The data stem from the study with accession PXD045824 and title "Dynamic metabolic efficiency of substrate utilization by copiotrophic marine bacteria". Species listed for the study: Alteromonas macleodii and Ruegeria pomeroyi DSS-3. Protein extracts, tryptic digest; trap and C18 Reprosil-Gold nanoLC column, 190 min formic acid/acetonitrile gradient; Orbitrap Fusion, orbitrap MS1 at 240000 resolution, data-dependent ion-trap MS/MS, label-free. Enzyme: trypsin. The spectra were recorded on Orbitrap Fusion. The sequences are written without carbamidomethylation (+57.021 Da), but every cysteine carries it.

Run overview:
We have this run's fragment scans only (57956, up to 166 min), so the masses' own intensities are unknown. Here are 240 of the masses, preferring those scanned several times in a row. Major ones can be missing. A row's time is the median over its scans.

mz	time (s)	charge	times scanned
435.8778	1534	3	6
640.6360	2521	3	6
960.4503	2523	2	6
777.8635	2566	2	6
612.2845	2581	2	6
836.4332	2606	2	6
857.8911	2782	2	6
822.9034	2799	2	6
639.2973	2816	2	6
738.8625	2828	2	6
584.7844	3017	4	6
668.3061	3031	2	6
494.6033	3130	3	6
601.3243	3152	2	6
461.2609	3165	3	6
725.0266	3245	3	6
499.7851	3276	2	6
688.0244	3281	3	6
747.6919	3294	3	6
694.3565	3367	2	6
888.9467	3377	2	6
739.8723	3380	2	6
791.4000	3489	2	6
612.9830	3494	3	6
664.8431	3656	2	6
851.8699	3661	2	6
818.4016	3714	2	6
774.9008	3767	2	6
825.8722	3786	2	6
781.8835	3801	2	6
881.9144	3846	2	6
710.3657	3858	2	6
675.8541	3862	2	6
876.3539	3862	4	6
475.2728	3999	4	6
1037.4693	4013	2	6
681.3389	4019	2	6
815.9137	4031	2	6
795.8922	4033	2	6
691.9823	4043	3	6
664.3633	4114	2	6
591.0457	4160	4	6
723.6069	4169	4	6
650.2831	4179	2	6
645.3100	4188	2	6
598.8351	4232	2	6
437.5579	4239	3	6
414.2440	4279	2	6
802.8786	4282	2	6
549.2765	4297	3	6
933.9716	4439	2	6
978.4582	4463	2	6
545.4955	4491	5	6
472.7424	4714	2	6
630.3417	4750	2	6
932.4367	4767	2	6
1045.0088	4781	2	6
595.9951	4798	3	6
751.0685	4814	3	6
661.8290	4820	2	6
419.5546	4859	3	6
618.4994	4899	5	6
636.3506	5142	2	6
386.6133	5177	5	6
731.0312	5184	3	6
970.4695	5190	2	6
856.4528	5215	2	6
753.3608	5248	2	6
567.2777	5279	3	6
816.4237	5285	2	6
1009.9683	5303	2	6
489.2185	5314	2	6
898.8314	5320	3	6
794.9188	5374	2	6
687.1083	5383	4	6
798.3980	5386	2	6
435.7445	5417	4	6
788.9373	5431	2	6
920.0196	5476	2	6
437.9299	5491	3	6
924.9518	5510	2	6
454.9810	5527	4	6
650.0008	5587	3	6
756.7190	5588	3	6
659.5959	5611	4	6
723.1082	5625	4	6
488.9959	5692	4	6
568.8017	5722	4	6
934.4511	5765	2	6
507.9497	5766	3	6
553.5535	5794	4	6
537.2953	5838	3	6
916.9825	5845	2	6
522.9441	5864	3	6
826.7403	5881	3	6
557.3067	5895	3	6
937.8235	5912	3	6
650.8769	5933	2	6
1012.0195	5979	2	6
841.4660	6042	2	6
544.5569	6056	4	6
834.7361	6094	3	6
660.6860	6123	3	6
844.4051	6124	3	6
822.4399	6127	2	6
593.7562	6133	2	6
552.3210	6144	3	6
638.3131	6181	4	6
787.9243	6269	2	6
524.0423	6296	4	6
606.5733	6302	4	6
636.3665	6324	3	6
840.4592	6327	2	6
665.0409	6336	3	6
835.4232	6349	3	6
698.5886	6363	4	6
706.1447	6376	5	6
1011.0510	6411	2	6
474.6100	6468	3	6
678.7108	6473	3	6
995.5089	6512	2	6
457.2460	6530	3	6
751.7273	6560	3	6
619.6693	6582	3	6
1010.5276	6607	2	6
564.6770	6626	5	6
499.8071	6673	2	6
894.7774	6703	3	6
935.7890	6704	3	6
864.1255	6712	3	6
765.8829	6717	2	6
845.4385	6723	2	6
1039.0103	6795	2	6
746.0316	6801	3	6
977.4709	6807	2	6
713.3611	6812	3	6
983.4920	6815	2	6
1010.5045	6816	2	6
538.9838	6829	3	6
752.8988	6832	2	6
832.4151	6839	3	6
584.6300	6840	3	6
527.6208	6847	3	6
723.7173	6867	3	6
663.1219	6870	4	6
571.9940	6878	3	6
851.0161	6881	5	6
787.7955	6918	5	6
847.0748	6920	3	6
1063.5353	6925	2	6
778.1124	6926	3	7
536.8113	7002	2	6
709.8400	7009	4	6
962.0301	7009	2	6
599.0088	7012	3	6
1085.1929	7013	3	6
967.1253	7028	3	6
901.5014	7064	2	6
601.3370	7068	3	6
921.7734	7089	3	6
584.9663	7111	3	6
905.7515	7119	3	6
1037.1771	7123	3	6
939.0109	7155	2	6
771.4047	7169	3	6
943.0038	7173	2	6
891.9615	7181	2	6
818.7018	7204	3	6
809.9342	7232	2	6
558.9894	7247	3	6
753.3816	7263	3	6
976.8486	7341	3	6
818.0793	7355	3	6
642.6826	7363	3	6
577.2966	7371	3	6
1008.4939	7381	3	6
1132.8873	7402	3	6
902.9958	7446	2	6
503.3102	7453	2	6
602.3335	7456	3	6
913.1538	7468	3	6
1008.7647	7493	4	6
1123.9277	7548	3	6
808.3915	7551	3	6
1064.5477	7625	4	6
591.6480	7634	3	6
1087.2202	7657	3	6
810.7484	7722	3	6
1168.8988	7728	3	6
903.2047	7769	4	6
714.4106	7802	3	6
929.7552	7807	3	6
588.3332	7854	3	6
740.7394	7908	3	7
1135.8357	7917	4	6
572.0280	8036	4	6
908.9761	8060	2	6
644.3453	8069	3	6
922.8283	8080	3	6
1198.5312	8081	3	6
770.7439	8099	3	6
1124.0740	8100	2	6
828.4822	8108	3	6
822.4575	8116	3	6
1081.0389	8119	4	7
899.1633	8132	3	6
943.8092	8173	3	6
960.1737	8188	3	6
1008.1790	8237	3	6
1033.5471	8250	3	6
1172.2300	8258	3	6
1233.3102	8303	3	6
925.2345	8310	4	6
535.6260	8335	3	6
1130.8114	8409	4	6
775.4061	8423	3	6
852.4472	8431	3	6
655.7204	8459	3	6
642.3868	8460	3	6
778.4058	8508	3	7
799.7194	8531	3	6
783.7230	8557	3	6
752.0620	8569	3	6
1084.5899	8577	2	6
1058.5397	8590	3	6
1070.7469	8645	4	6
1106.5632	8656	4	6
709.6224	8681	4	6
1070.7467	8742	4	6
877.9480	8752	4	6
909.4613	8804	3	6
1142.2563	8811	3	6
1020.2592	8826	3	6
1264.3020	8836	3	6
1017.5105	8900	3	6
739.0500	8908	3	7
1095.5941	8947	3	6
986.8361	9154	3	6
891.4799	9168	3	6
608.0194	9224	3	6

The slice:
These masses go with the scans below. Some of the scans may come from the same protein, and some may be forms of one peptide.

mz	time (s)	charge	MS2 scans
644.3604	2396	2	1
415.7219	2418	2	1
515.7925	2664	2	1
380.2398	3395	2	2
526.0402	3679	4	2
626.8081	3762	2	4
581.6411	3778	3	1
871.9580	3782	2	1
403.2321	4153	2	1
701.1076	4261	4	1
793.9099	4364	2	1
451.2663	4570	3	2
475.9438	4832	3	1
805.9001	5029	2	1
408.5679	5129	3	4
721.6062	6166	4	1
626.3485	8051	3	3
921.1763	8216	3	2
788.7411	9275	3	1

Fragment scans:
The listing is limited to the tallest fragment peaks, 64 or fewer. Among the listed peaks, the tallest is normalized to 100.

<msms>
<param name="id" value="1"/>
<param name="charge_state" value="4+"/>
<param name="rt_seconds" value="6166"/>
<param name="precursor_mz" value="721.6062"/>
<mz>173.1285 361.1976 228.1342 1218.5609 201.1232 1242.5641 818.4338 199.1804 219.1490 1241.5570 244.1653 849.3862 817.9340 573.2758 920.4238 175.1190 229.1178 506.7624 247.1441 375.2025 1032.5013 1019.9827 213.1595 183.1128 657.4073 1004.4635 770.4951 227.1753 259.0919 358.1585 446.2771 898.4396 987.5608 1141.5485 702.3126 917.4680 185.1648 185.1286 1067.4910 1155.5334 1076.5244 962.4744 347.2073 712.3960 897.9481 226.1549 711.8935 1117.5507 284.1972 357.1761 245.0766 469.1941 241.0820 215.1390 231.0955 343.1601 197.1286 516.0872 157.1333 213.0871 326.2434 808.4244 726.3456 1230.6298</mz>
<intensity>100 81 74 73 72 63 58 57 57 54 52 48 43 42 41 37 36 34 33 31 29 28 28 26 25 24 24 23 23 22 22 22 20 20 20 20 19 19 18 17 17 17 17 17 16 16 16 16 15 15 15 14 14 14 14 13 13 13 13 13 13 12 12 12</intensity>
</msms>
Peak annotations:
y2 +PK: 244.1653
y13^2: 711.8935
y15^2 +PD: 817.9340
y16^2 +C: 897.9481
y17^2 +E: 962.4744
y18^2 +D: 1019.9827
y19^2 +L: 1076.5244
b3 +GAV: 228.1342
b4 +F: 375.2025
b22^2: 1242.5641
y2-18: 226.1549
a4: 347.2073
y13^2 iso1: 712.3960
y15^2 iso1: 818.4338
Ranked matches:
#1 GAVFVEELDECPDDRPVIFSAHGVPK (confidence 90%)
Protein: 4-hydroxy-3-methylbut-2-enyl diphosphate reductase (ispH, Q5LNJ7)
Probably co-isolated: TVSSFAFEPDWR, 2+, precursor 721.34. Ions: y1 175.1190, b2 201.1232, y2 361.1976, y4 573.2758, y6 849.3862, y7 920.4238, y8 1067.4910, y10 1241.5570

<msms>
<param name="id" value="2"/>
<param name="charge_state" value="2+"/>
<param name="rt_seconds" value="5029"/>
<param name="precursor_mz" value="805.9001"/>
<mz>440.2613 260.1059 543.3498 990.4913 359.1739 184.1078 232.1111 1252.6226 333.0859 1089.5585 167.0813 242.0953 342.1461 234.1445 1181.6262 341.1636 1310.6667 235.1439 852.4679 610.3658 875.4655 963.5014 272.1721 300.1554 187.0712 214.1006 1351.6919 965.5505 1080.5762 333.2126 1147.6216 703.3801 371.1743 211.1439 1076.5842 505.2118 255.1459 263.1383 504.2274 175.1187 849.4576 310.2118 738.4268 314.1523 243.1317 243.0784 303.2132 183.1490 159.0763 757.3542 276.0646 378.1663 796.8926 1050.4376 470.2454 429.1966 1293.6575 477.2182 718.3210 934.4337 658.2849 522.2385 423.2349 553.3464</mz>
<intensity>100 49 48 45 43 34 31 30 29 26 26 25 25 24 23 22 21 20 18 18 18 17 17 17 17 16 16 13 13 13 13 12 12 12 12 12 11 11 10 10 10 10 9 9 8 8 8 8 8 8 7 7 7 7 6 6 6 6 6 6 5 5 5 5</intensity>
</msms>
Peak annotations:
y2 +SK: 234.1445
y3 +V: 333.2126
y5 +PL: 543.3498
y6 +C: 703.3801
y8 +AT: 875.4655
y9 +D: 990.4913
y10 +V: 1089.5585
y11 +Y: 1252.6226
y12 +V: 1351.6919
b2 +QM: 260.1059
b3 +V: 359.1739
b4 +Y: 522.2385
b2-18: 242.0953
b2-17: 243.0784
b3-18: 341.1636
b3-17: 342.1461
b4-18: 504.2274
b4-17: 505.2118
b6-18: 718.3210
b9-18: 1050.4376
a2: 232.1111
p-18^2: 796.8926
int. PL-28: 183.1490
int. PL: 211.1439
int. VY-28: 235.1439
int. VY: 263.1383
int. PLV: 310.2118
int. CPL: 371.1743
int. YVD: 378.1663
int. CPLV: 470.2454
Ranked matches:
#1 QMVYVDATCPLVSK (confidence 99%)
Protein: 4-hydroxy-3-methylbut-2-enyl diphosphate reductase (ispH, Q5LNJ7)
Probably co-isolated: DAIETDLNQGIPAPR, 2+, precursor 805.41. Ions: y1 175.1187, b2 187.0712, y2 272.1721, b3 300.1554, b4 429.1966, y4 440.2613, y5 553.3464, y6 610.3658, y7 738.4268, y8 852.4679, y9 965.5505, y10 1080.5762, y11 1181.6262, y12 1310.6667

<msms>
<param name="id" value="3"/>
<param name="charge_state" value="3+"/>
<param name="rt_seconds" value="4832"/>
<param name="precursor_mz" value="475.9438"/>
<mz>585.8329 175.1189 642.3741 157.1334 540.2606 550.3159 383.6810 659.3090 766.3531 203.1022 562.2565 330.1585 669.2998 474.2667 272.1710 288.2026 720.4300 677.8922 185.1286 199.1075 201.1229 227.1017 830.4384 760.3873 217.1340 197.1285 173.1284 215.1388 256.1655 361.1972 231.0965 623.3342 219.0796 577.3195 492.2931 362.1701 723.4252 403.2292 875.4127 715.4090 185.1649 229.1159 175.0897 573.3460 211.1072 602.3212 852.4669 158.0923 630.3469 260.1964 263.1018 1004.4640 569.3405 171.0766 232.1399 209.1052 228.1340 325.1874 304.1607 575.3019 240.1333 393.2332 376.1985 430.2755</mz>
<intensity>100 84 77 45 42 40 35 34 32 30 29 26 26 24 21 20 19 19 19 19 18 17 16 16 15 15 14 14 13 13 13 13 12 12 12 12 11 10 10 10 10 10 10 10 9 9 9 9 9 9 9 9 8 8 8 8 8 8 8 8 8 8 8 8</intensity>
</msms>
Peak annotations:
y1 +R: 175.1189
y2 +E: 304.1607
y3 +V: 403.2292
y4 +A: 474.2667
y5 +Q: 602.3212
y6 +L: 715.4090
y7 +D: 830.4384
y9^2 +LR: 550.3159
y10^2 +A: 585.8329
y11^2 +L: 642.3741
y12^2 +A: 677.8922
b3 +AAL: 256.1655
y1-17: 158.0923
y10-17^2: 577.3195
Ranked matches:
#1 AALALRDLQAVER (confidence 99%)
Protein: Phenylalanine--tRNA ligase beta subunit (pheT, Q5LMS3)

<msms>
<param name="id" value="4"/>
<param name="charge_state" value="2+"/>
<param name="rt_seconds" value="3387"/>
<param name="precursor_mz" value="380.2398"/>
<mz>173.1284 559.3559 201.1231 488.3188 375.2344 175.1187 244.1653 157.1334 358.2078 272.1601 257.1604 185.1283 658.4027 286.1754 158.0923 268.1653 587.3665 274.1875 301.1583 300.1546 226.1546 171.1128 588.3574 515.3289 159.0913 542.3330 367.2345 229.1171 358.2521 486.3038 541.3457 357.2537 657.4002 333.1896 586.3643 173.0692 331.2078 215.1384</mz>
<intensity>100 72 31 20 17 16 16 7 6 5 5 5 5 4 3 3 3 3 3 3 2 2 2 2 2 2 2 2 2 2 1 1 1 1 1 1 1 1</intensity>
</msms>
Peak annotations:
y1 +R: 175.1187
y2 +V: 274.1875
y3 +T: 375.2344
y4 +I: 488.3188
y5 +A: 559.3559
b2 +SL: 201.1231
b3 +A: 272.1601
y1-17: 158.0923
y2-17: 257.1604
y3-17: 358.2078
y5-18: 541.3457
y5-17: 542.3330
b4-18: 367.2345
a2: 173.1284
a3: 244.1653
int. LA-28: 157.1334
int. LA: 185.1283
int. IT: 215.1384
int. AIT-18: 268.1653
int. AIT: 286.1754
Ranked matches:
#1 SLAITVR (confidence 99%)
Protein: Phenylalanine--tRNA ligase beta subunit (pheT, Q5LMS3)

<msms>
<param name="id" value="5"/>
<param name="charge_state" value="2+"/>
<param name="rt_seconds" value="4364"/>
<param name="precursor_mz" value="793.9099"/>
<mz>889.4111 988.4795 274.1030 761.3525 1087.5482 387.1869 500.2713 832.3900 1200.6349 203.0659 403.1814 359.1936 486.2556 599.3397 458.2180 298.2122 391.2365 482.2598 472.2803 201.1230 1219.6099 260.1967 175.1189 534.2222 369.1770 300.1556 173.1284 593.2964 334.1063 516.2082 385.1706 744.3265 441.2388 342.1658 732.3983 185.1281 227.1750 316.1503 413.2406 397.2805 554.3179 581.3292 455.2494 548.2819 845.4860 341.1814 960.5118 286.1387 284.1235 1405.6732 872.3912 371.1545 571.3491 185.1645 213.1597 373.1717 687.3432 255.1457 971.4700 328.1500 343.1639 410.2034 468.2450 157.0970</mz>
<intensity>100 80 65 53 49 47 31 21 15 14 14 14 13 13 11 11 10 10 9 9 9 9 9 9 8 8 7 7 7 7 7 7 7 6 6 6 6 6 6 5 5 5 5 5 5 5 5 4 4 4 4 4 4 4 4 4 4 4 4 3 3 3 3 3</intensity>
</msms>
Peak annotations:
y1 +R: 175.1189
y7: 761.3525
y8 +A: 832.3900
y9 +G: 889.4111
y10 +V: 988.4795
y11 +V: 1087.5482
y12 +L: 1200.6349
b2 +SD: 203.0659
b3 +A: 274.1030
b4 +L: 387.1869
b5 +L: 500.2713
b6 +V: 599.3397
y7-17: 744.3265
y9-17: 872.3912
b4-18: 369.1770
b5-18: 482.2598
b6-18: 581.3292
a4: 359.1936
int. VG: 157.0970
int. AL: 185.1281
int. LV-28: 185.1645
int. LV: 213.1597
int. LL: 227.1750
int. ALL: 298.2122
int. DAL: 300.1556
int. ALLV: 397.2805
int. DALL: 413.2406
Ranked matches:
#1 SDALLVVGAPNSSNSR (confidence 99%)
Protein: 4-hydroxy-3-methylbut-2-enyl diphosphate reductase (ispH, Q5LNJ7)

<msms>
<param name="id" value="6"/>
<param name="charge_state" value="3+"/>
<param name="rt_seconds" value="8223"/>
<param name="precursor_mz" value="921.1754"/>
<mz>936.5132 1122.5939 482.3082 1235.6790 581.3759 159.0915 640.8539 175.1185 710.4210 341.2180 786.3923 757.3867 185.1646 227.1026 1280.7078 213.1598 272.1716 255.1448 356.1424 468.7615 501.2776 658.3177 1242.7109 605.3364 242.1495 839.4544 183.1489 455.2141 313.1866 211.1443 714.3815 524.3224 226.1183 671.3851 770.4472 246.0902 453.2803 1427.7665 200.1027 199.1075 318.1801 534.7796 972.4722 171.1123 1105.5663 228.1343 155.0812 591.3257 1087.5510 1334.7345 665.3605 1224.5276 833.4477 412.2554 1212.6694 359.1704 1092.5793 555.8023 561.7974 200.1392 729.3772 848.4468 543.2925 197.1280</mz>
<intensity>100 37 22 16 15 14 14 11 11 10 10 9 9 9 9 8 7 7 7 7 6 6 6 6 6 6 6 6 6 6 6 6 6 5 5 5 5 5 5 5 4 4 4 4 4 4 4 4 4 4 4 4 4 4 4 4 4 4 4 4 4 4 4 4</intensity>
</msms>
Peak annotations:
y1 +R: 175.1185
y2 +P: 272.1716
y4 +PL: 482.3082
y5 +V: 581.3759
y6 +E: 710.4210
y7 +E: 839.4544
y8 +P: 936.5132
y8^2: 468.7615
y9 +W: 1122.5939
y9^2: 561.7974
y10 +L: 1235.6790
y11 +V: 1334.7345
b2 +VL: 213.1598
b3 +Q: 341.2180
b4 +A: 412.2554
b5 +M: 543.2925
b6 +D: 658.3177
b7 +V: 757.3867
b11^2: 555.8023
b12^2 +V: 605.3364
b13 +A: 1280.7078
b13^2: 640.8539
b14 +F: 1427.7665
b14^2: 714.3815
y2-17: 255.1448
y9-17: 1105.5663
b11-18: 1092.5793
a2: 185.1646
int. GP: 155.0812
int. AV: 171.1123
int. PL-28: 183.1489
int. VP: 197.1280
int. PE-28: 199.1075
int. QA: 200.1027
int. PL: 211.1443
int. GPA: 226.1183
int. PE: 227.1026
int. LQ: 242.1495
int. LQA: 313.1866
int. VAF: 318.1801
int. PEE: 356.1424
int. PEEV: 455.2141
imm(W): 159.0915
Ranked matches:
#1 VLQAMDVKGPAVAFVLWPEEVPLPR (confidence 99%)
Protein: Phenylalanine--tRNA ligase beta subunit (pheT, Q5LMS3)

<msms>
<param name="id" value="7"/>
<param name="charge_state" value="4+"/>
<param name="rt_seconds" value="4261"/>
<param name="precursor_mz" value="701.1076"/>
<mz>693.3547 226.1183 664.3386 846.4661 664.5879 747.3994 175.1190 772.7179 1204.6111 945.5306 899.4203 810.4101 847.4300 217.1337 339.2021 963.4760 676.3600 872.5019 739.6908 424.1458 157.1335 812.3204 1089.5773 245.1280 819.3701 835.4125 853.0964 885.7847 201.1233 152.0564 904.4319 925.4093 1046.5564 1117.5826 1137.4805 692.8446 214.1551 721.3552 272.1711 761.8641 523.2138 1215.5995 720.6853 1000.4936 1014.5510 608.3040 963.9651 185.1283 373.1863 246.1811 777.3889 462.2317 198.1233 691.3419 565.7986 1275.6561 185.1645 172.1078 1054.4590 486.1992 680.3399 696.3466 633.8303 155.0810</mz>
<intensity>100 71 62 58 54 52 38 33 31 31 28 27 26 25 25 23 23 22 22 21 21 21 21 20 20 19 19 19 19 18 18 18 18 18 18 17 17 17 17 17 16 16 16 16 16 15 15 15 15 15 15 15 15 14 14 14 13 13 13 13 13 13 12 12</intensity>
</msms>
Peak annotations:
y2 +VK: 246.1811
y9: 1046.5564
y10 +A: 1117.5826
y13^2 +ICY: 777.3889
y15^2 +ED: 899.4203
y16^2 +K: 963.4760
y18^3 +PH: 720.6853
y19^3 +G: 739.6908
y20^3 +V: 772.7179
y21^3 +I: 810.4101
y22^3 +Q: 853.0964
y23^4 +P: 664.3386
b2 +FP: 245.1280
b3 +Q: 373.1863
b18^3: 691.3419
a2: 217.1337
int. PQI: 339.2021
y23^4 iso1: 664.5879
Ranked matches:
#1 FPQIVGPHKEDICYATTNRQEAVK (confidence 99%)
Protein: 4-hydroxy-3-methylbut-2-enyl diphosphate reductase (ispH, Q5LNJ7)

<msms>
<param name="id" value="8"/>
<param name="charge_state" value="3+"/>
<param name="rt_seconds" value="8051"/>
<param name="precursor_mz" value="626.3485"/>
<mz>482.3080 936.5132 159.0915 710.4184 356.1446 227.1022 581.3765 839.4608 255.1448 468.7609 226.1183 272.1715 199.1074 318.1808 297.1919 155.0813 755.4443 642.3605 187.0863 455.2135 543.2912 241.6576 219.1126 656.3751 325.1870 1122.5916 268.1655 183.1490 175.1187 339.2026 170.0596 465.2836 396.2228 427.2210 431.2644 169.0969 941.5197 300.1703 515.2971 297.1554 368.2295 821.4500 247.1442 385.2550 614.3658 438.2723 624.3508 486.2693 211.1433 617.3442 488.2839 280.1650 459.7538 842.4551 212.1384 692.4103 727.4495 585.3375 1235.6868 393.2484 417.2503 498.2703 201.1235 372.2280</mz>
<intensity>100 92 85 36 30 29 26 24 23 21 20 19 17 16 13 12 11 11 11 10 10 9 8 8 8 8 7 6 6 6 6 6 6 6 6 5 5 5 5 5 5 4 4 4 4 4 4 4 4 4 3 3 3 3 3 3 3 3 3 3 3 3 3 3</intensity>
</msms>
Compared with scan 6, the neutral mass is about 884.48 Da lighter. The peaks in common include that scan's y4, y5, y6, y7, y8, y8^2, y9 and y10. Moved by the same mass: scan 6's b13 to 396.2228 (b5 here), b14 to 543.2912 (b6 here).
Peak annotations:
y1 +R: 175.1187
y2 +P: 272.1715
y3 +L: 385.2550
y4 +P: 482.3080
y4^2: 241.6576
y5 +V: 581.3765
y6 +E: 710.4184
y7 +E: 839.4608
y8 +P: 936.5132
y8^2: 468.7609
y9 +W: 1122.5916
y10 +L: 1235.6868
b2 +GP: 155.0813
b3 +A: 226.1183
b4 +V: 325.1870
b5 +A: 396.2228
b6 +F: 543.2912
b7 +V: 642.3605
b8 +L: 755.4443
b9 +W: 941.5197
y2-17: 255.1448
y3-17: 368.2295
y4-17: 465.2836
y6-18: 692.4103
y7-18: 821.4500
y8-18^2: 459.7538
b7-18: 624.3508
a4: 297.1919
a6: 515.2971
a7: 614.3658
a8: 727.4495
int. PA: 169.0969
int. PL-28: 183.1490
int. PE-28: 199.1074
int. PL: 211.1433
int. AF: 219.1126
int. PE: 227.1022
int. FV: 247.1442
int. PAV: 268.1655
int. LW: 300.1703
int. VAF: 318.1808
int. PAVA: 339.2026
int. PEE: 356.1446
int. VAFV: 417.2503
int. AFVL: 431.2644
int. PEEV: 455.2135
int. PAVAF: 486.2693
int. PAVAFV: 585.3375
imm(W): 159.0915
Ranked matches:
#1 GPAVAFVLWPEEVPLPR (confidence 99%)
Protein: Phenylalanine--tRNA ligase beta subunit (pheT, Q5LMS3)

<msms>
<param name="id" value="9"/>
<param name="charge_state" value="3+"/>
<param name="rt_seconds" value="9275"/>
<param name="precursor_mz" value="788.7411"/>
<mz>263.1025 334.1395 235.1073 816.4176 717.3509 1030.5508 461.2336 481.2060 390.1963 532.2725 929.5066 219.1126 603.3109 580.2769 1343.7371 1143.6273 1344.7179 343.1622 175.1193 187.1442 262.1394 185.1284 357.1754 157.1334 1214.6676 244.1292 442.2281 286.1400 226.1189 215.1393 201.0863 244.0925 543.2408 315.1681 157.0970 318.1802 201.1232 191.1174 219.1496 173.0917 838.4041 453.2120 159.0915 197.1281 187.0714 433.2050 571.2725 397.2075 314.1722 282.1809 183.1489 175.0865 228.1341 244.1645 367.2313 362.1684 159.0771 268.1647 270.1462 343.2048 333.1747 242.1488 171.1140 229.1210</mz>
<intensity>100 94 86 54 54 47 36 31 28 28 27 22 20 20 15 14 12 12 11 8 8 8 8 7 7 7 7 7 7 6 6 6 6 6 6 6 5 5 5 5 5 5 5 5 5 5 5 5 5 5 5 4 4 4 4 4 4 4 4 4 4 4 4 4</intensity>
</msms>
Peak annotations:
y2 +DK: 262.1394
y3 +A: 333.1747
y4 +G: 390.1963
y5 +A: 461.2336
y6 +A: 532.2725
y7 +A: 603.3109
y8 +N: 717.3509
y9 +V: 816.4176
y10 +L: 929.5066
y11 +T: 1030.5508
y12 +L: 1143.6273
y13 +A: 1214.6676
b2 +DF: 263.1025
b3 +A: 334.1395
b4 +F: 481.2060
b5 +V: 580.2769
y2-18: 244.1292
y3-18: 315.1681
a2: 235.1073
a4: 453.2120
int. GV: 157.0970
int. AL-28: 157.1334
int. DA-28: 159.0771
int. EA-28: 173.0917
int. AL: 185.1284
int. DA: 187.0714
int. LT-28: 187.1442
int. FA-28: 191.1174
int. LT-18: 197.1281
int. EA: 201.0863
int. LT: 215.1393
int. FA: 219.1126
int. AGV: 228.1341
int. DAG: 244.0925
int. VDA: 286.1400
int. VVD: 314.1722
int. AFV: 318.1802
int. VDAG: 343.1622
int. AGVE: 357.1754
Ranked matches:
#1 DFAFVVDAGVEALTLVNAAAGADK (confidence 99%)
Protein: Phenylalanine--tRNA ligase beta subunit (pheT, Q5LMS3)

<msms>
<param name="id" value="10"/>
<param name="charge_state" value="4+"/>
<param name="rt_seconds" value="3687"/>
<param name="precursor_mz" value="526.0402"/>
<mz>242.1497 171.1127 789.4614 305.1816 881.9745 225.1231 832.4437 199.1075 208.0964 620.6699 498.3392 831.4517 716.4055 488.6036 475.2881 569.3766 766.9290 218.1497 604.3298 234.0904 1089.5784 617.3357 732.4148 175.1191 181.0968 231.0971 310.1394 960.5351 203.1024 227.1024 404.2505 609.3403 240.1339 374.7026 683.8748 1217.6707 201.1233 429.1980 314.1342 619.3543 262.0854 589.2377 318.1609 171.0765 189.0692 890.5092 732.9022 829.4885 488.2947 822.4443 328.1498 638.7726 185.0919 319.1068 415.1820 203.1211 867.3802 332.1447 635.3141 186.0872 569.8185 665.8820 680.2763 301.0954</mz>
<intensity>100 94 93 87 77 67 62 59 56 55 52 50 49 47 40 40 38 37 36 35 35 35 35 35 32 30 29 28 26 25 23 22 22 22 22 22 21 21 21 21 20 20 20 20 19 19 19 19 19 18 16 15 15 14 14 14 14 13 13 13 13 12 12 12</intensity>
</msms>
Peak annotations:
y2 +AK: 218.1497
y3 +S: 305.1816
y4 +V: 404.2505
y5 +A: 475.2881
y6 +E: 604.3298
y8 +DI: 832.4437
y9 +K: 960.5351
y10 +E: 1089.5784
y11 +K: 1217.6707
y11^2: 609.3403
y12^2 +L: 665.8820
y13^2 +T: 716.4055
y14^2 +T: 766.9290
y15^2 +E: 831.4517
y16^2 +T: 881.9745
y17^3 +P: 620.6699
b2 +LQ: 242.1497
y2-17: 201.1233
y15-18^2: 822.4443
b2-17: 225.1231
int. AV: 171.1127
int. PT-18: 181.0968
int. TT-18: 185.0919
int. PT: 199.1075
int. TT: 203.1024
int. TE: 231.0971
int. PTE-18: 310.1394
int. TET-18: 314.1342
int. PTE: 328.1498
int. TET: 332.1447
int. PTET: 429.1980
Ranked matches:
#1 LQPTETTLKEKDIEAVSAK (confidence 99%)
Protein: Phenylalanine--tRNA ligase beta subunit (pheT, Q5LMS3)

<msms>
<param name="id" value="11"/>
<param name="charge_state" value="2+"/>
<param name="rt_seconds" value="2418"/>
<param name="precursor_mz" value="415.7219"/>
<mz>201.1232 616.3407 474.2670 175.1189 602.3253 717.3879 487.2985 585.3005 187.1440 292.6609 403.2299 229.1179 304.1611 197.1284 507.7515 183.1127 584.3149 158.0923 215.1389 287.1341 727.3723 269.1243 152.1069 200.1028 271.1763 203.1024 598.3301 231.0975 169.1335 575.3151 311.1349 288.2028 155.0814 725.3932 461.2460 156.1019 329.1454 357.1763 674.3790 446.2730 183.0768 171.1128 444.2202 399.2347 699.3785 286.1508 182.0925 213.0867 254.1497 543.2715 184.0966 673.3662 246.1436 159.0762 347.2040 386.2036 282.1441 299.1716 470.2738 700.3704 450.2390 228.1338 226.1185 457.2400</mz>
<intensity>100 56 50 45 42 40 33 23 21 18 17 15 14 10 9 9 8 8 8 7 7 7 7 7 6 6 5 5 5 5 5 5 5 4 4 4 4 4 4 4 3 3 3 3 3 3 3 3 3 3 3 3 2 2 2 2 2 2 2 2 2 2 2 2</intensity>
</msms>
Relative to scan 3, this peptide measures about 595.38 Da lighter. The peaks in common include that scan's y1, y2, y3, y4 and y5.
Peak annotations:
y1 +R: 175.1189
y2 +E: 304.1611
y3 +V: 403.2299
y4 +A: 474.2670
y5 +Q: 602.3253
b2 +DL: 229.1179
b3 +Q: 357.1763
y1-17: 158.0923
y2-18: 286.1508
y2-17: 287.1341
y3-17: 386.2036
y4-17: 457.2400
y5-18: 584.3149
y5-17: 585.3005
y5-18^2: 292.6609
a2: 201.1232
int. AV: 171.1128
int. QA: 200.1028
int. QAV: 299.1716
Ranked matches:
#1 DLQAVER (confidence 99%)
Protein: Phenylalanine--tRNA ligase beta subunit (pheT, Q5LMS3)

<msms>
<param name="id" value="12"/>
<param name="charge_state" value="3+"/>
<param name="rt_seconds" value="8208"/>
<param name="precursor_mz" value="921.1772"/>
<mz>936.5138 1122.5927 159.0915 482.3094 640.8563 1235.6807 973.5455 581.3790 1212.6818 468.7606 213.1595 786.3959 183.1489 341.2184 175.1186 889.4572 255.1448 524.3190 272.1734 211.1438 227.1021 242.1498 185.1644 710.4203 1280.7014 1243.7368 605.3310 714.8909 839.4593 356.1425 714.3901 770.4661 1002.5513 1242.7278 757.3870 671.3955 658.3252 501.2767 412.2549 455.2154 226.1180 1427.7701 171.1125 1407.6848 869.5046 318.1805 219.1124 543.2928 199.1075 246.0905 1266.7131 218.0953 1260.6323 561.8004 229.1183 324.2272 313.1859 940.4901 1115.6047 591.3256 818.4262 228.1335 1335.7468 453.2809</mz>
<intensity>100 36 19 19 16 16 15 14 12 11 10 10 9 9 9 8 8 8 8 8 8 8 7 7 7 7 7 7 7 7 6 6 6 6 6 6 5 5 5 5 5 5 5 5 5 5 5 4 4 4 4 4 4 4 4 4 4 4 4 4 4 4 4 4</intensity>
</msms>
Same precursor as scan 6 and at about the same time. Shared peaks include that scan's y5, y6, y7, y8, y8^2, y9, y9^2 and y10.
Peak annotations:
y1 +R: 175.1186
y2 +P: 272.1734
y4 +PL: 482.3094
y5 +V: 581.3790
y6 +E: 710.4203
y7 +E: 839.4593
y8 +P: 936.5138
y8^2: 468.7606
y9 +W: 1122.5927
y9^2: 561.8004
y10 +L: 1235.6807
b2 +VL: 213.1595
b3 +Q: 341.2184
b4 +A: 412.2549
b5 +M: 543.2928
b6 +D: 658.3252
b7 +V: 757.3870
b12^2: 605.3310
b13 +A: 1280.7014
b13^2: 640.8563
b14 +F: 1427.7701
b14^2: 714.3901
y2-17: 255.1448
a2: 185.1644
int. AV: 171.1125
int. PL-28: 183.1489
int. PE-28: 199.1075
int. PL: 211.1438
int. AF: 219.1124
int. GPA: 226.1180
int. PE: 227.1021
int. EV: 229.1183
int. LQ: 242.1498
int. LQA: 313.1859
int. VAF: 318.1805
int. PEE: 356.1425
int. PEEV: 455.2154
imm(W): 159.0915
b14^2 iso1: 714.8909
Ranked matches:
#1 VLQAMDVKGPAVAFVLWPEEVPLPR (confidence 99%)
Protein: Phenylalanine--tRNA ligase beta subunit (pheT, Q5LMS3)

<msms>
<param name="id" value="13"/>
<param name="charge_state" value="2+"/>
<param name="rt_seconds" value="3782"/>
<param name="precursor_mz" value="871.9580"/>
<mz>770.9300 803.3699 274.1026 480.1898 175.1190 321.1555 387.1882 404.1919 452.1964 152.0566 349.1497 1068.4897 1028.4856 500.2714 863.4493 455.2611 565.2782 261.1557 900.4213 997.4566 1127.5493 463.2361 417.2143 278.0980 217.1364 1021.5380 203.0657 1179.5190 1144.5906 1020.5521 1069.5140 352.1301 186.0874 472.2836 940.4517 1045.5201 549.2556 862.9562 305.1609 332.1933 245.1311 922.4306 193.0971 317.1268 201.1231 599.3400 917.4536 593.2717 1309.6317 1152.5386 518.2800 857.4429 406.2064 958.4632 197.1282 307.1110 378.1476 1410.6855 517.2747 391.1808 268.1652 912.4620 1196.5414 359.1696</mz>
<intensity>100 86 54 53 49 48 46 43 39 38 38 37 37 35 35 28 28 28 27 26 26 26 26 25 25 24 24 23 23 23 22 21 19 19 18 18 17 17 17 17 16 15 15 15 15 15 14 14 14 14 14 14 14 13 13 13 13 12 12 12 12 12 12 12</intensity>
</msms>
Compared with scan 5, the neutral mass is about 156.10 Da heavier. Shared peaks include that scan's b2, b3, b4, b5, b6 and y1. Shifted by that mass: that scan's y7 to 917.4536 (y8 here), y9 to 1045.5201 (y10 here), y10 to 1144.5906 (y11 here).
Peak annotations:
y1 +R: 175.1190
y8: 917.4536
y10 +GA: 1045.5201
y11 +V: 1144.5906
y15^2: 770.9300
b2 +SD: 203.0657
b3 +A: 274.1026
b4 +L: 387.1882
b5 +L: 500.2714
b6 +V: 599.3400
y7-17: 803.3699
y8-17: 900.4213
y10-17: 1028.4856
y11-17: 1127.5493
p-18^2: 862.9562
p-17^2: 863.4493
Ranked matches:
#1 SDALLVVGAPNSSNSRR (confidence 99%)
Protein: 4-hydroxy-3-methylbut-2-enyl diphosphate reductase (ispH, Q5LNJ7)
Probably co-isolated: GAGFTLQAGHPNEMAGGK, 2+, precursor 871.91. Ions: b3 186.0874, y3 261.1557, y4 332.1933, y5 463.2361, y10 997.4566, y11 1068.4897, y12 1196.5414, y13 1309.6317, y14 1410.6855

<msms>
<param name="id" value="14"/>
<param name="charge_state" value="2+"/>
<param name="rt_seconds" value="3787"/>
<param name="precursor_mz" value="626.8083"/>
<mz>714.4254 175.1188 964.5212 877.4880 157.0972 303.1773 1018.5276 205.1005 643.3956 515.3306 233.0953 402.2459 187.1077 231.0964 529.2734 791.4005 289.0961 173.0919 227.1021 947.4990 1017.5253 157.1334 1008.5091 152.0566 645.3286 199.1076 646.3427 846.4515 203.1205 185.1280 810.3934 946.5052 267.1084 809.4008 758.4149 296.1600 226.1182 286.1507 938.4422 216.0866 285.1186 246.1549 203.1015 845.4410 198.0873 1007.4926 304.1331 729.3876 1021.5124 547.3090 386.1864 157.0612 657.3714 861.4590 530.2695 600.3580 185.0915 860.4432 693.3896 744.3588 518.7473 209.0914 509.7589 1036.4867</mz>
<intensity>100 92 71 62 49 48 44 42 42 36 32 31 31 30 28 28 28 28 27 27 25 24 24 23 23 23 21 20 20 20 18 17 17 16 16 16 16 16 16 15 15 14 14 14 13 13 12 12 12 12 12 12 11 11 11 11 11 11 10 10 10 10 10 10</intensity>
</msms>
Peak annotations:
y1 +R: 175.1188
y2 +Q: 303.1773
y3 +V: 402.2459
y4 +L: 515.3306
y6 +AQ: 714.4254
y7 +Y: 877.4880
y8 +S: 964.5212
b3 +AGC: 289.0961
y2-17: 286.1507
y8-18: 946.5052
y8-17: 947.4990
Ranked matches:
#1 AGCSYAQLVQR (confidence 99%)
Protein: 4-hydroxy-3-methylbut-2-enyl diphosphate reductase (ispH, Q5LNJ7)

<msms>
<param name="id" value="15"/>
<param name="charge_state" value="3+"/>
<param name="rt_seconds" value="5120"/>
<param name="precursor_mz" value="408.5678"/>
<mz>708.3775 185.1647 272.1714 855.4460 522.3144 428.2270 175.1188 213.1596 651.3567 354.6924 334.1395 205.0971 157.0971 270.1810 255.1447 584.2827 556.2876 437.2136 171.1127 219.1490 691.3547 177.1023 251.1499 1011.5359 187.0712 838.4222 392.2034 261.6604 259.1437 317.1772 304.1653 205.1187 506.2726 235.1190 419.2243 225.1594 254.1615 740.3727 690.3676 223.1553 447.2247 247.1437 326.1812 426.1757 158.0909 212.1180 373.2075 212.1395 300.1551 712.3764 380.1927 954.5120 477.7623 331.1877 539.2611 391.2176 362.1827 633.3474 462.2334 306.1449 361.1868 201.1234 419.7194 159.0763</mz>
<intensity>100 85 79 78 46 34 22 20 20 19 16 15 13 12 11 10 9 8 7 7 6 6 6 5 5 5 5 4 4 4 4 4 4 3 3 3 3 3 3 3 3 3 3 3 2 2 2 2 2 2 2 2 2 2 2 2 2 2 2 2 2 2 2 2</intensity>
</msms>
Peak annotations:
y1 +R: 175.1188
y2 +P: 272.1714
y3^2 +H: 205.1187
y4 +L: 522.3144
y4^2: 261.6604
y5 +E: 651.3567
y5^2: 326.1812
y6 +G: 708.3775
y6^2: 354.6924
y7 +F: 855.4460
y7^2: 428.2270
y8 +V: 954.5120
y8^2: 477.7623
y9 +G: 1011.5359
y9^2: 506.2726
b2 +VL: 213.1596
b3 +G: 270.1810
y1-17: 158.0909
y2-18: 254.1615
y2-17: 255.1447
y3-18: 391.2176
y3-17: 392.2034
y5-18: 633.3474
y5-18^2: 317.1772
y6-18: 690.3676
y6-17: 691.3547
y7-17: 838.4222
y7-18^2: 419.2243
a2: 185.1647
int. GV: 157.0971
int. GE-28: 159.0763
int. LG: 171.1127
int. FG-28: 177.1023
int. GE: 187.0712
int. FG: 205.0971
int. VF-28: 219.1490
int. LH-28: 223.1553
int. HP: 235.1190
int. VF: 247.1437
int. LH: 251.1499
int. GEL: 300.1551
int. GVF: 304.1653
int. FGE: 334.1395
int. GVFG: 361.1868
int. ELH-18: 362.1827
int. ELH: 380.1927
int. GELH: 437.2136
int. FGEL: 447.2247
Ranked matches:
#1 VLGVFGELHPR (confidence 99%)
Protein: Phenylalanine--tRNA ligase beta subunit (pheT, Q5LMS3)

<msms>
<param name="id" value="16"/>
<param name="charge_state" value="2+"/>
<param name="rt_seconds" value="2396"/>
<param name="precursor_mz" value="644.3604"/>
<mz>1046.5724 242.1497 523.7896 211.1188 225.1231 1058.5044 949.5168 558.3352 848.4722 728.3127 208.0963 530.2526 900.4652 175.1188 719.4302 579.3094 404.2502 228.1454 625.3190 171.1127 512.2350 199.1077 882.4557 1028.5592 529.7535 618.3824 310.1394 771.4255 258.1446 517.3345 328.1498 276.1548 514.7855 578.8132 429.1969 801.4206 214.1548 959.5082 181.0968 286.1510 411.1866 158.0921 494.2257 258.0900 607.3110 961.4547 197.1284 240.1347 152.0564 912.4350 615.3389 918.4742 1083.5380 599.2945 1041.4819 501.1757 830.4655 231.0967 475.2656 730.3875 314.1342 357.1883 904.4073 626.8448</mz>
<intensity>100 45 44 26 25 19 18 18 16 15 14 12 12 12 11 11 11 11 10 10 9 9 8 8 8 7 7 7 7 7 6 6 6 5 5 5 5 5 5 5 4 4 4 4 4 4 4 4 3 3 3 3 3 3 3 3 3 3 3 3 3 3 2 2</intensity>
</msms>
Compared with scan 10, the neutral mass is about 813.43 Da lighter. Recurring here: scan 10's b2. Moved by the same mass, divided by the ion's charge: that scan's y10 to 276.1548 (y2 here), y11 to 404.2502 (y3 here), y16^2 to 475.2656 (y8^2 here).
Peak annotations:
y2 +EK: 276.1548
y3 +K: 404.2502
y4 +L: 517.3345
y5 +T: 618.3824
y6 +T: 719.4302
y7 +E: 848.4722
y8 +T: 949.5168
y8^2: 475.2656
y9 +P: 1046.5724
y9^2: 523.7896
b2 +LQ: 242.1497
y2-18: 258.1446
y7-18: 830.4655
y9-18: 1028.5592
y9-18^2: 514.7855
y10-18^2: 578.8132
y10-17^2: 579.3094
b2-17: 225.1231
a2: 214.1548
int. PT-28: 171.1127
int. PT-18: 181.0968
int. PT: 199.1077
int. TE: 231.0967
int. PTE-18: 310.1394
int. PTE: 328.1498
int. PTET: 429.1969
Ranked matches:
#1 LQPTETTLKEK (confidence 99%)
Protein: Phenylalanine--tRNA ligase beta subunit (pheT, Q5LMS3)
Probably co-isolated: ARPCAGDLAAGAR, 2+, precursor 643.33. Ions: y1 175.1188, b2 228.1454, y6 558.3352, b7 728.3127, y8 730.3875, y9 801.4206, b9 912.4350, y10 961.4547, y11 1058.5044

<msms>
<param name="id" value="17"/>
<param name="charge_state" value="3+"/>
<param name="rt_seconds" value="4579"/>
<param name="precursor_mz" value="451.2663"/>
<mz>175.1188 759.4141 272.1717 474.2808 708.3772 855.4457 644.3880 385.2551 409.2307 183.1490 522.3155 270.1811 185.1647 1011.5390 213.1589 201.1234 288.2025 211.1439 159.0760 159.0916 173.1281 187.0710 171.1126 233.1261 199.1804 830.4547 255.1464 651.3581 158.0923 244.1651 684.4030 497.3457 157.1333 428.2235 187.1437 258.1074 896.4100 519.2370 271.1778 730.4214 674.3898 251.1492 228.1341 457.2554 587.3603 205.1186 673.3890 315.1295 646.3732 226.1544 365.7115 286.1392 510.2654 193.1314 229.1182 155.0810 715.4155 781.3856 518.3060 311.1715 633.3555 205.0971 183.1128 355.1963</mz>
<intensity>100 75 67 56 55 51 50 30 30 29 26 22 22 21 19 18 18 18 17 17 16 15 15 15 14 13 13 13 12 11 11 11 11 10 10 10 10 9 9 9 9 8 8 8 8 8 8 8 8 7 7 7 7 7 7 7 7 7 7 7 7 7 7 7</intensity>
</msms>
Relative to scan 15, this peptide measures about 128.10 Da heavier. The peaks in common include that scan's y2, y3^2, y4, y5, y6, y7, y7^2 and y9.
Peak annotations:
y1 +R: 175.1188
y2 +P: 272.1717
y3 +H: 409.2307
y3^2: 205.1186
y4 +L: 522.3155
y5 +E: 651.3581
y6 +G: 708.3772
y7 +F: 855.4457
y7^2: 428.2235
y9 +GV: 1011.5390
b5: 497.3457
y1-17: 158.0923
y2-17: 255.1464
b2-17: 211.1439
b7-17: 684.4030
int. VLG: 270.1811
Ranked matches:
#1 KVLGVFGELHPR (confidence 99%)
Protein: Phenylalanine--tRNA ligase beta subunit (pheT, Q5LMS3)

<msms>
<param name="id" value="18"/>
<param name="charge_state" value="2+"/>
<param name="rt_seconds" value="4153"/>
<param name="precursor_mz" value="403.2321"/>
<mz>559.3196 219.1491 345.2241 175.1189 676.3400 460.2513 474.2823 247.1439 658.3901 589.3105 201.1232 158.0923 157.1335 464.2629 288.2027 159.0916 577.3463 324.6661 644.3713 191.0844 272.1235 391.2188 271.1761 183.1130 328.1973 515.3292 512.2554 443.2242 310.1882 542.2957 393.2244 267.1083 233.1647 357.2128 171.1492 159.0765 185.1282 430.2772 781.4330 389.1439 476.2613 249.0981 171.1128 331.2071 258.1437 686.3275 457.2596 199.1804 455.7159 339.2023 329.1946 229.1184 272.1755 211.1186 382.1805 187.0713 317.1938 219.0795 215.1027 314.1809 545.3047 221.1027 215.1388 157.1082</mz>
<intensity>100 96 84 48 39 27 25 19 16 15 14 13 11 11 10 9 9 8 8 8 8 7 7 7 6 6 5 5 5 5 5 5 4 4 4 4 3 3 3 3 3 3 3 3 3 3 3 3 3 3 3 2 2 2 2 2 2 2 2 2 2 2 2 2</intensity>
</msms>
Peak annotations:
y1 +R: 175.1189
y2 +L: 288.2027
y3 +G: 345.2241
y4 +D: 460.2513
y5 +V: 559.3196
y6 +V: 658.3901
b2 +FV: 247.1439
y1-18: 157.1082
y1-17: 158.0923
y2-17: 271.1761
y5-17: 542.2957
b4-18: 443.2242
a2: 219.1491
int. GL: 171.1128
int. VD: 215.1027
int. VDG: 272.1235
Ranked matches:
#1 FVVDGLR (confidence 99%)
Protein: 4-hydroxy-3-methylbut-2-enyl diphosphate reductase (ispH, Q5LNJ7)

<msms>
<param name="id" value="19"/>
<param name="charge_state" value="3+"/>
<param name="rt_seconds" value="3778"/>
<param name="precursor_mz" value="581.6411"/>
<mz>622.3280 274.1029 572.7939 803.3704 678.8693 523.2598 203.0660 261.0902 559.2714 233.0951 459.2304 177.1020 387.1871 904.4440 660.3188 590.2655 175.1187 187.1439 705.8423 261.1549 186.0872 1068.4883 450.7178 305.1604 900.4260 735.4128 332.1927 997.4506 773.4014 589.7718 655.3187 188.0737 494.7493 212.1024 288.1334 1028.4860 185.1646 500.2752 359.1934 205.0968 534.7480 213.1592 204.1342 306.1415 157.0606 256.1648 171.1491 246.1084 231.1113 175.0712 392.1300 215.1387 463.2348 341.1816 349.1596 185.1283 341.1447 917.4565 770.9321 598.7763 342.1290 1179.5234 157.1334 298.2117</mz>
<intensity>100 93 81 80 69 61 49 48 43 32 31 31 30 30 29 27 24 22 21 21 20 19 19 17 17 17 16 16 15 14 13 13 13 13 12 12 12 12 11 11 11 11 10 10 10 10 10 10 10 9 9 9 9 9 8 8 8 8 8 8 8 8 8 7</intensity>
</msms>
Same neutral mass as scan 13, at another charge and at about the same time. The peaks in common include that scan's b2, b3, b4, b5, y1, y8 and y15^2.
Peak annotations:
y1 +R: 175.1187
y8: 917.4565
y8^2: 459.2304
y9^2 +A: 494.7493
y10^2 +G: 523.2598
y11^2 +V: 572.7939
y12^2 +V: 622.3280
y13^2 +L: 678.8693
y14^2 +L: 735.4128
y15^2 +A: 770.9321
b2 +SD: 203.0660
b3 +A: 274.1029
b4 +L: 387.1871
b5 +L: 500.2752
y7-17: 803.3704
y8-17: 900.4260
y8-17^2: 450.7178
y10-17: 1028.4860
a2: 175.0712
a3: 246.1084
a4: 359.1934
int. AL-28: 157.1334
int. AL: 185.1283
int. LV-28: 185.1646
int. PN: 212.1024
int. LV: 213.1592
int. VVG: 256.1648
int. ALL: 298.2117
Ranked matches:
#1 SDALLVVGAPNSSNSRR (confidence 99%)
Protein: 4-hydroxy-3-methylbut-2-enyl diphosphate reductase (ispH, Q5LNJ7)
Probably co-isolated: GAGFTLQAGHPNEMAGGK, 3+, precursor 581.61. Ions: b3 186.0872, y2 204.1342, y3 261.1549, y4 332.1927, y5 463.2348, y10 997.4506, y11 1068.4883

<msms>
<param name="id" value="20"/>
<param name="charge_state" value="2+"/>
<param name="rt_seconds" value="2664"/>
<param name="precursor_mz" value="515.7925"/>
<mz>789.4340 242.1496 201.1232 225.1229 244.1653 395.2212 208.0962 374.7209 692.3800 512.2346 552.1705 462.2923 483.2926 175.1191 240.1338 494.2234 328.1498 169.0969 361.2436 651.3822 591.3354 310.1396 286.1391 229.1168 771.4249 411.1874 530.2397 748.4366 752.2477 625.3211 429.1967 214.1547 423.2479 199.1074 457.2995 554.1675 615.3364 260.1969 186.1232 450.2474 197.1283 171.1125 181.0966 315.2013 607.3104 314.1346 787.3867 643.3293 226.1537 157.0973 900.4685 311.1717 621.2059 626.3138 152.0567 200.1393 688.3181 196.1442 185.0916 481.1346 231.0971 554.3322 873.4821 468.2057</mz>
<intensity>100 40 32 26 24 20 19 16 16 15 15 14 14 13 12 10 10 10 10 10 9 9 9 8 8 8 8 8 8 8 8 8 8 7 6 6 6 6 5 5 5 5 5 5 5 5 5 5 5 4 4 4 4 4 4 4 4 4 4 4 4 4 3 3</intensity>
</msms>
Compared with scan 16, this peptide measures about 257.14 Da lighter. Recurring here: scan 16's b2. Moved by the same mass: scan 16's y4 to 260.1969 (y2 here), y5 to 361.2436 (y3 here), y6 to 462.2923 (y4 here), y7 to 591.3354 (y5 here), y8 to 692.3800 (y6 here).
Peak annotations:
y2 +LK: 260.1969
y3 +T: 361.2436
y4 +T: 462.2923
y5 +E: 591.3354
y6 +T: 692.3800
y7 +P: 789.4340
y7^2: 395.2212
b2 +LQ: 242.1496
y7-18: 771.4249
y8-17: 900.4685
y8-18^2: 450.2474
b2-17: 225.1229
a2: 214.1547
int. PTE-18: 310.1396
int. PTE: 328.1498
int. PTET: 429.1967
int. PTETTL: 643.3293
Ranked matches:
#1 LQPTETTLK (confidence 99%)
Protein: Phenylalanine--tRNA ligase beta subunit (pheT, Q5LMS3)

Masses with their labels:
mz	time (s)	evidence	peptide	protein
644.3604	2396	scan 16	LQPTETTLKEK	pheT
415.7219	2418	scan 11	DLQAVER	pheT
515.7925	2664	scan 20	LQPTETTLK	pheT
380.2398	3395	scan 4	SLAITVR	pheT
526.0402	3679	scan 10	LQPTETTLKEKDIEAVSAK	pheT
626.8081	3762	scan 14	AGCSYAQLVQR	ispH
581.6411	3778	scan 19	SDALLVVGAPNSSNSRR	ispH
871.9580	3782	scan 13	SDALLVVGAPNSSNSRR	ispH
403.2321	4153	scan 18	FVVDGLR	ispH
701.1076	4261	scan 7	FPQIVGPHKEDICYATTNRQEAVK	ispH
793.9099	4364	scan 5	SDALLVVGAPNSSNSR	ispH
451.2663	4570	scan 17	KVLGVFGELHPR	pheT
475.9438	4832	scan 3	AALALRDLQAVER	pheT
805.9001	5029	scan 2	QMVYVDATCPLVSK	ispH
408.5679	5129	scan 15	VLGVFGELHPR	pheT
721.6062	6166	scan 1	GAVFVEELDECPDDRPVIFSAHGVPK	ispH
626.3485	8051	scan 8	GPAVAFVLWPEEVPLPR	pheT
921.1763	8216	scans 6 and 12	VLQAMDVKGPAVAFVLWPEEVPLPR	pheT
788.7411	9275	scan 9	DFAFVVDAGVEALTLVNAAAGADK	pheT

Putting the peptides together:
- Scans 1, 2, 5, 7, 13, 14, 18 and 19: 7 peptides of 4-hydroxy-3-methylbut-2-enyl diphosphate reductase (ispH, Q5LNJ7). These scans cover residues 49-55, 58-83, 93-106, 188-211, 217-233 and 241-251 of its 316 residues.
- Scans 3, 4, 6, 8, 9, 10, 11, 12, 15, 16, 17 and 20: 11 peptides of Phenylalanine--tRNA ligase beta subunit (pheT, Q5LMS3). These scans cover residues 656-692, 699-735 and 758-783 of its 798 residues.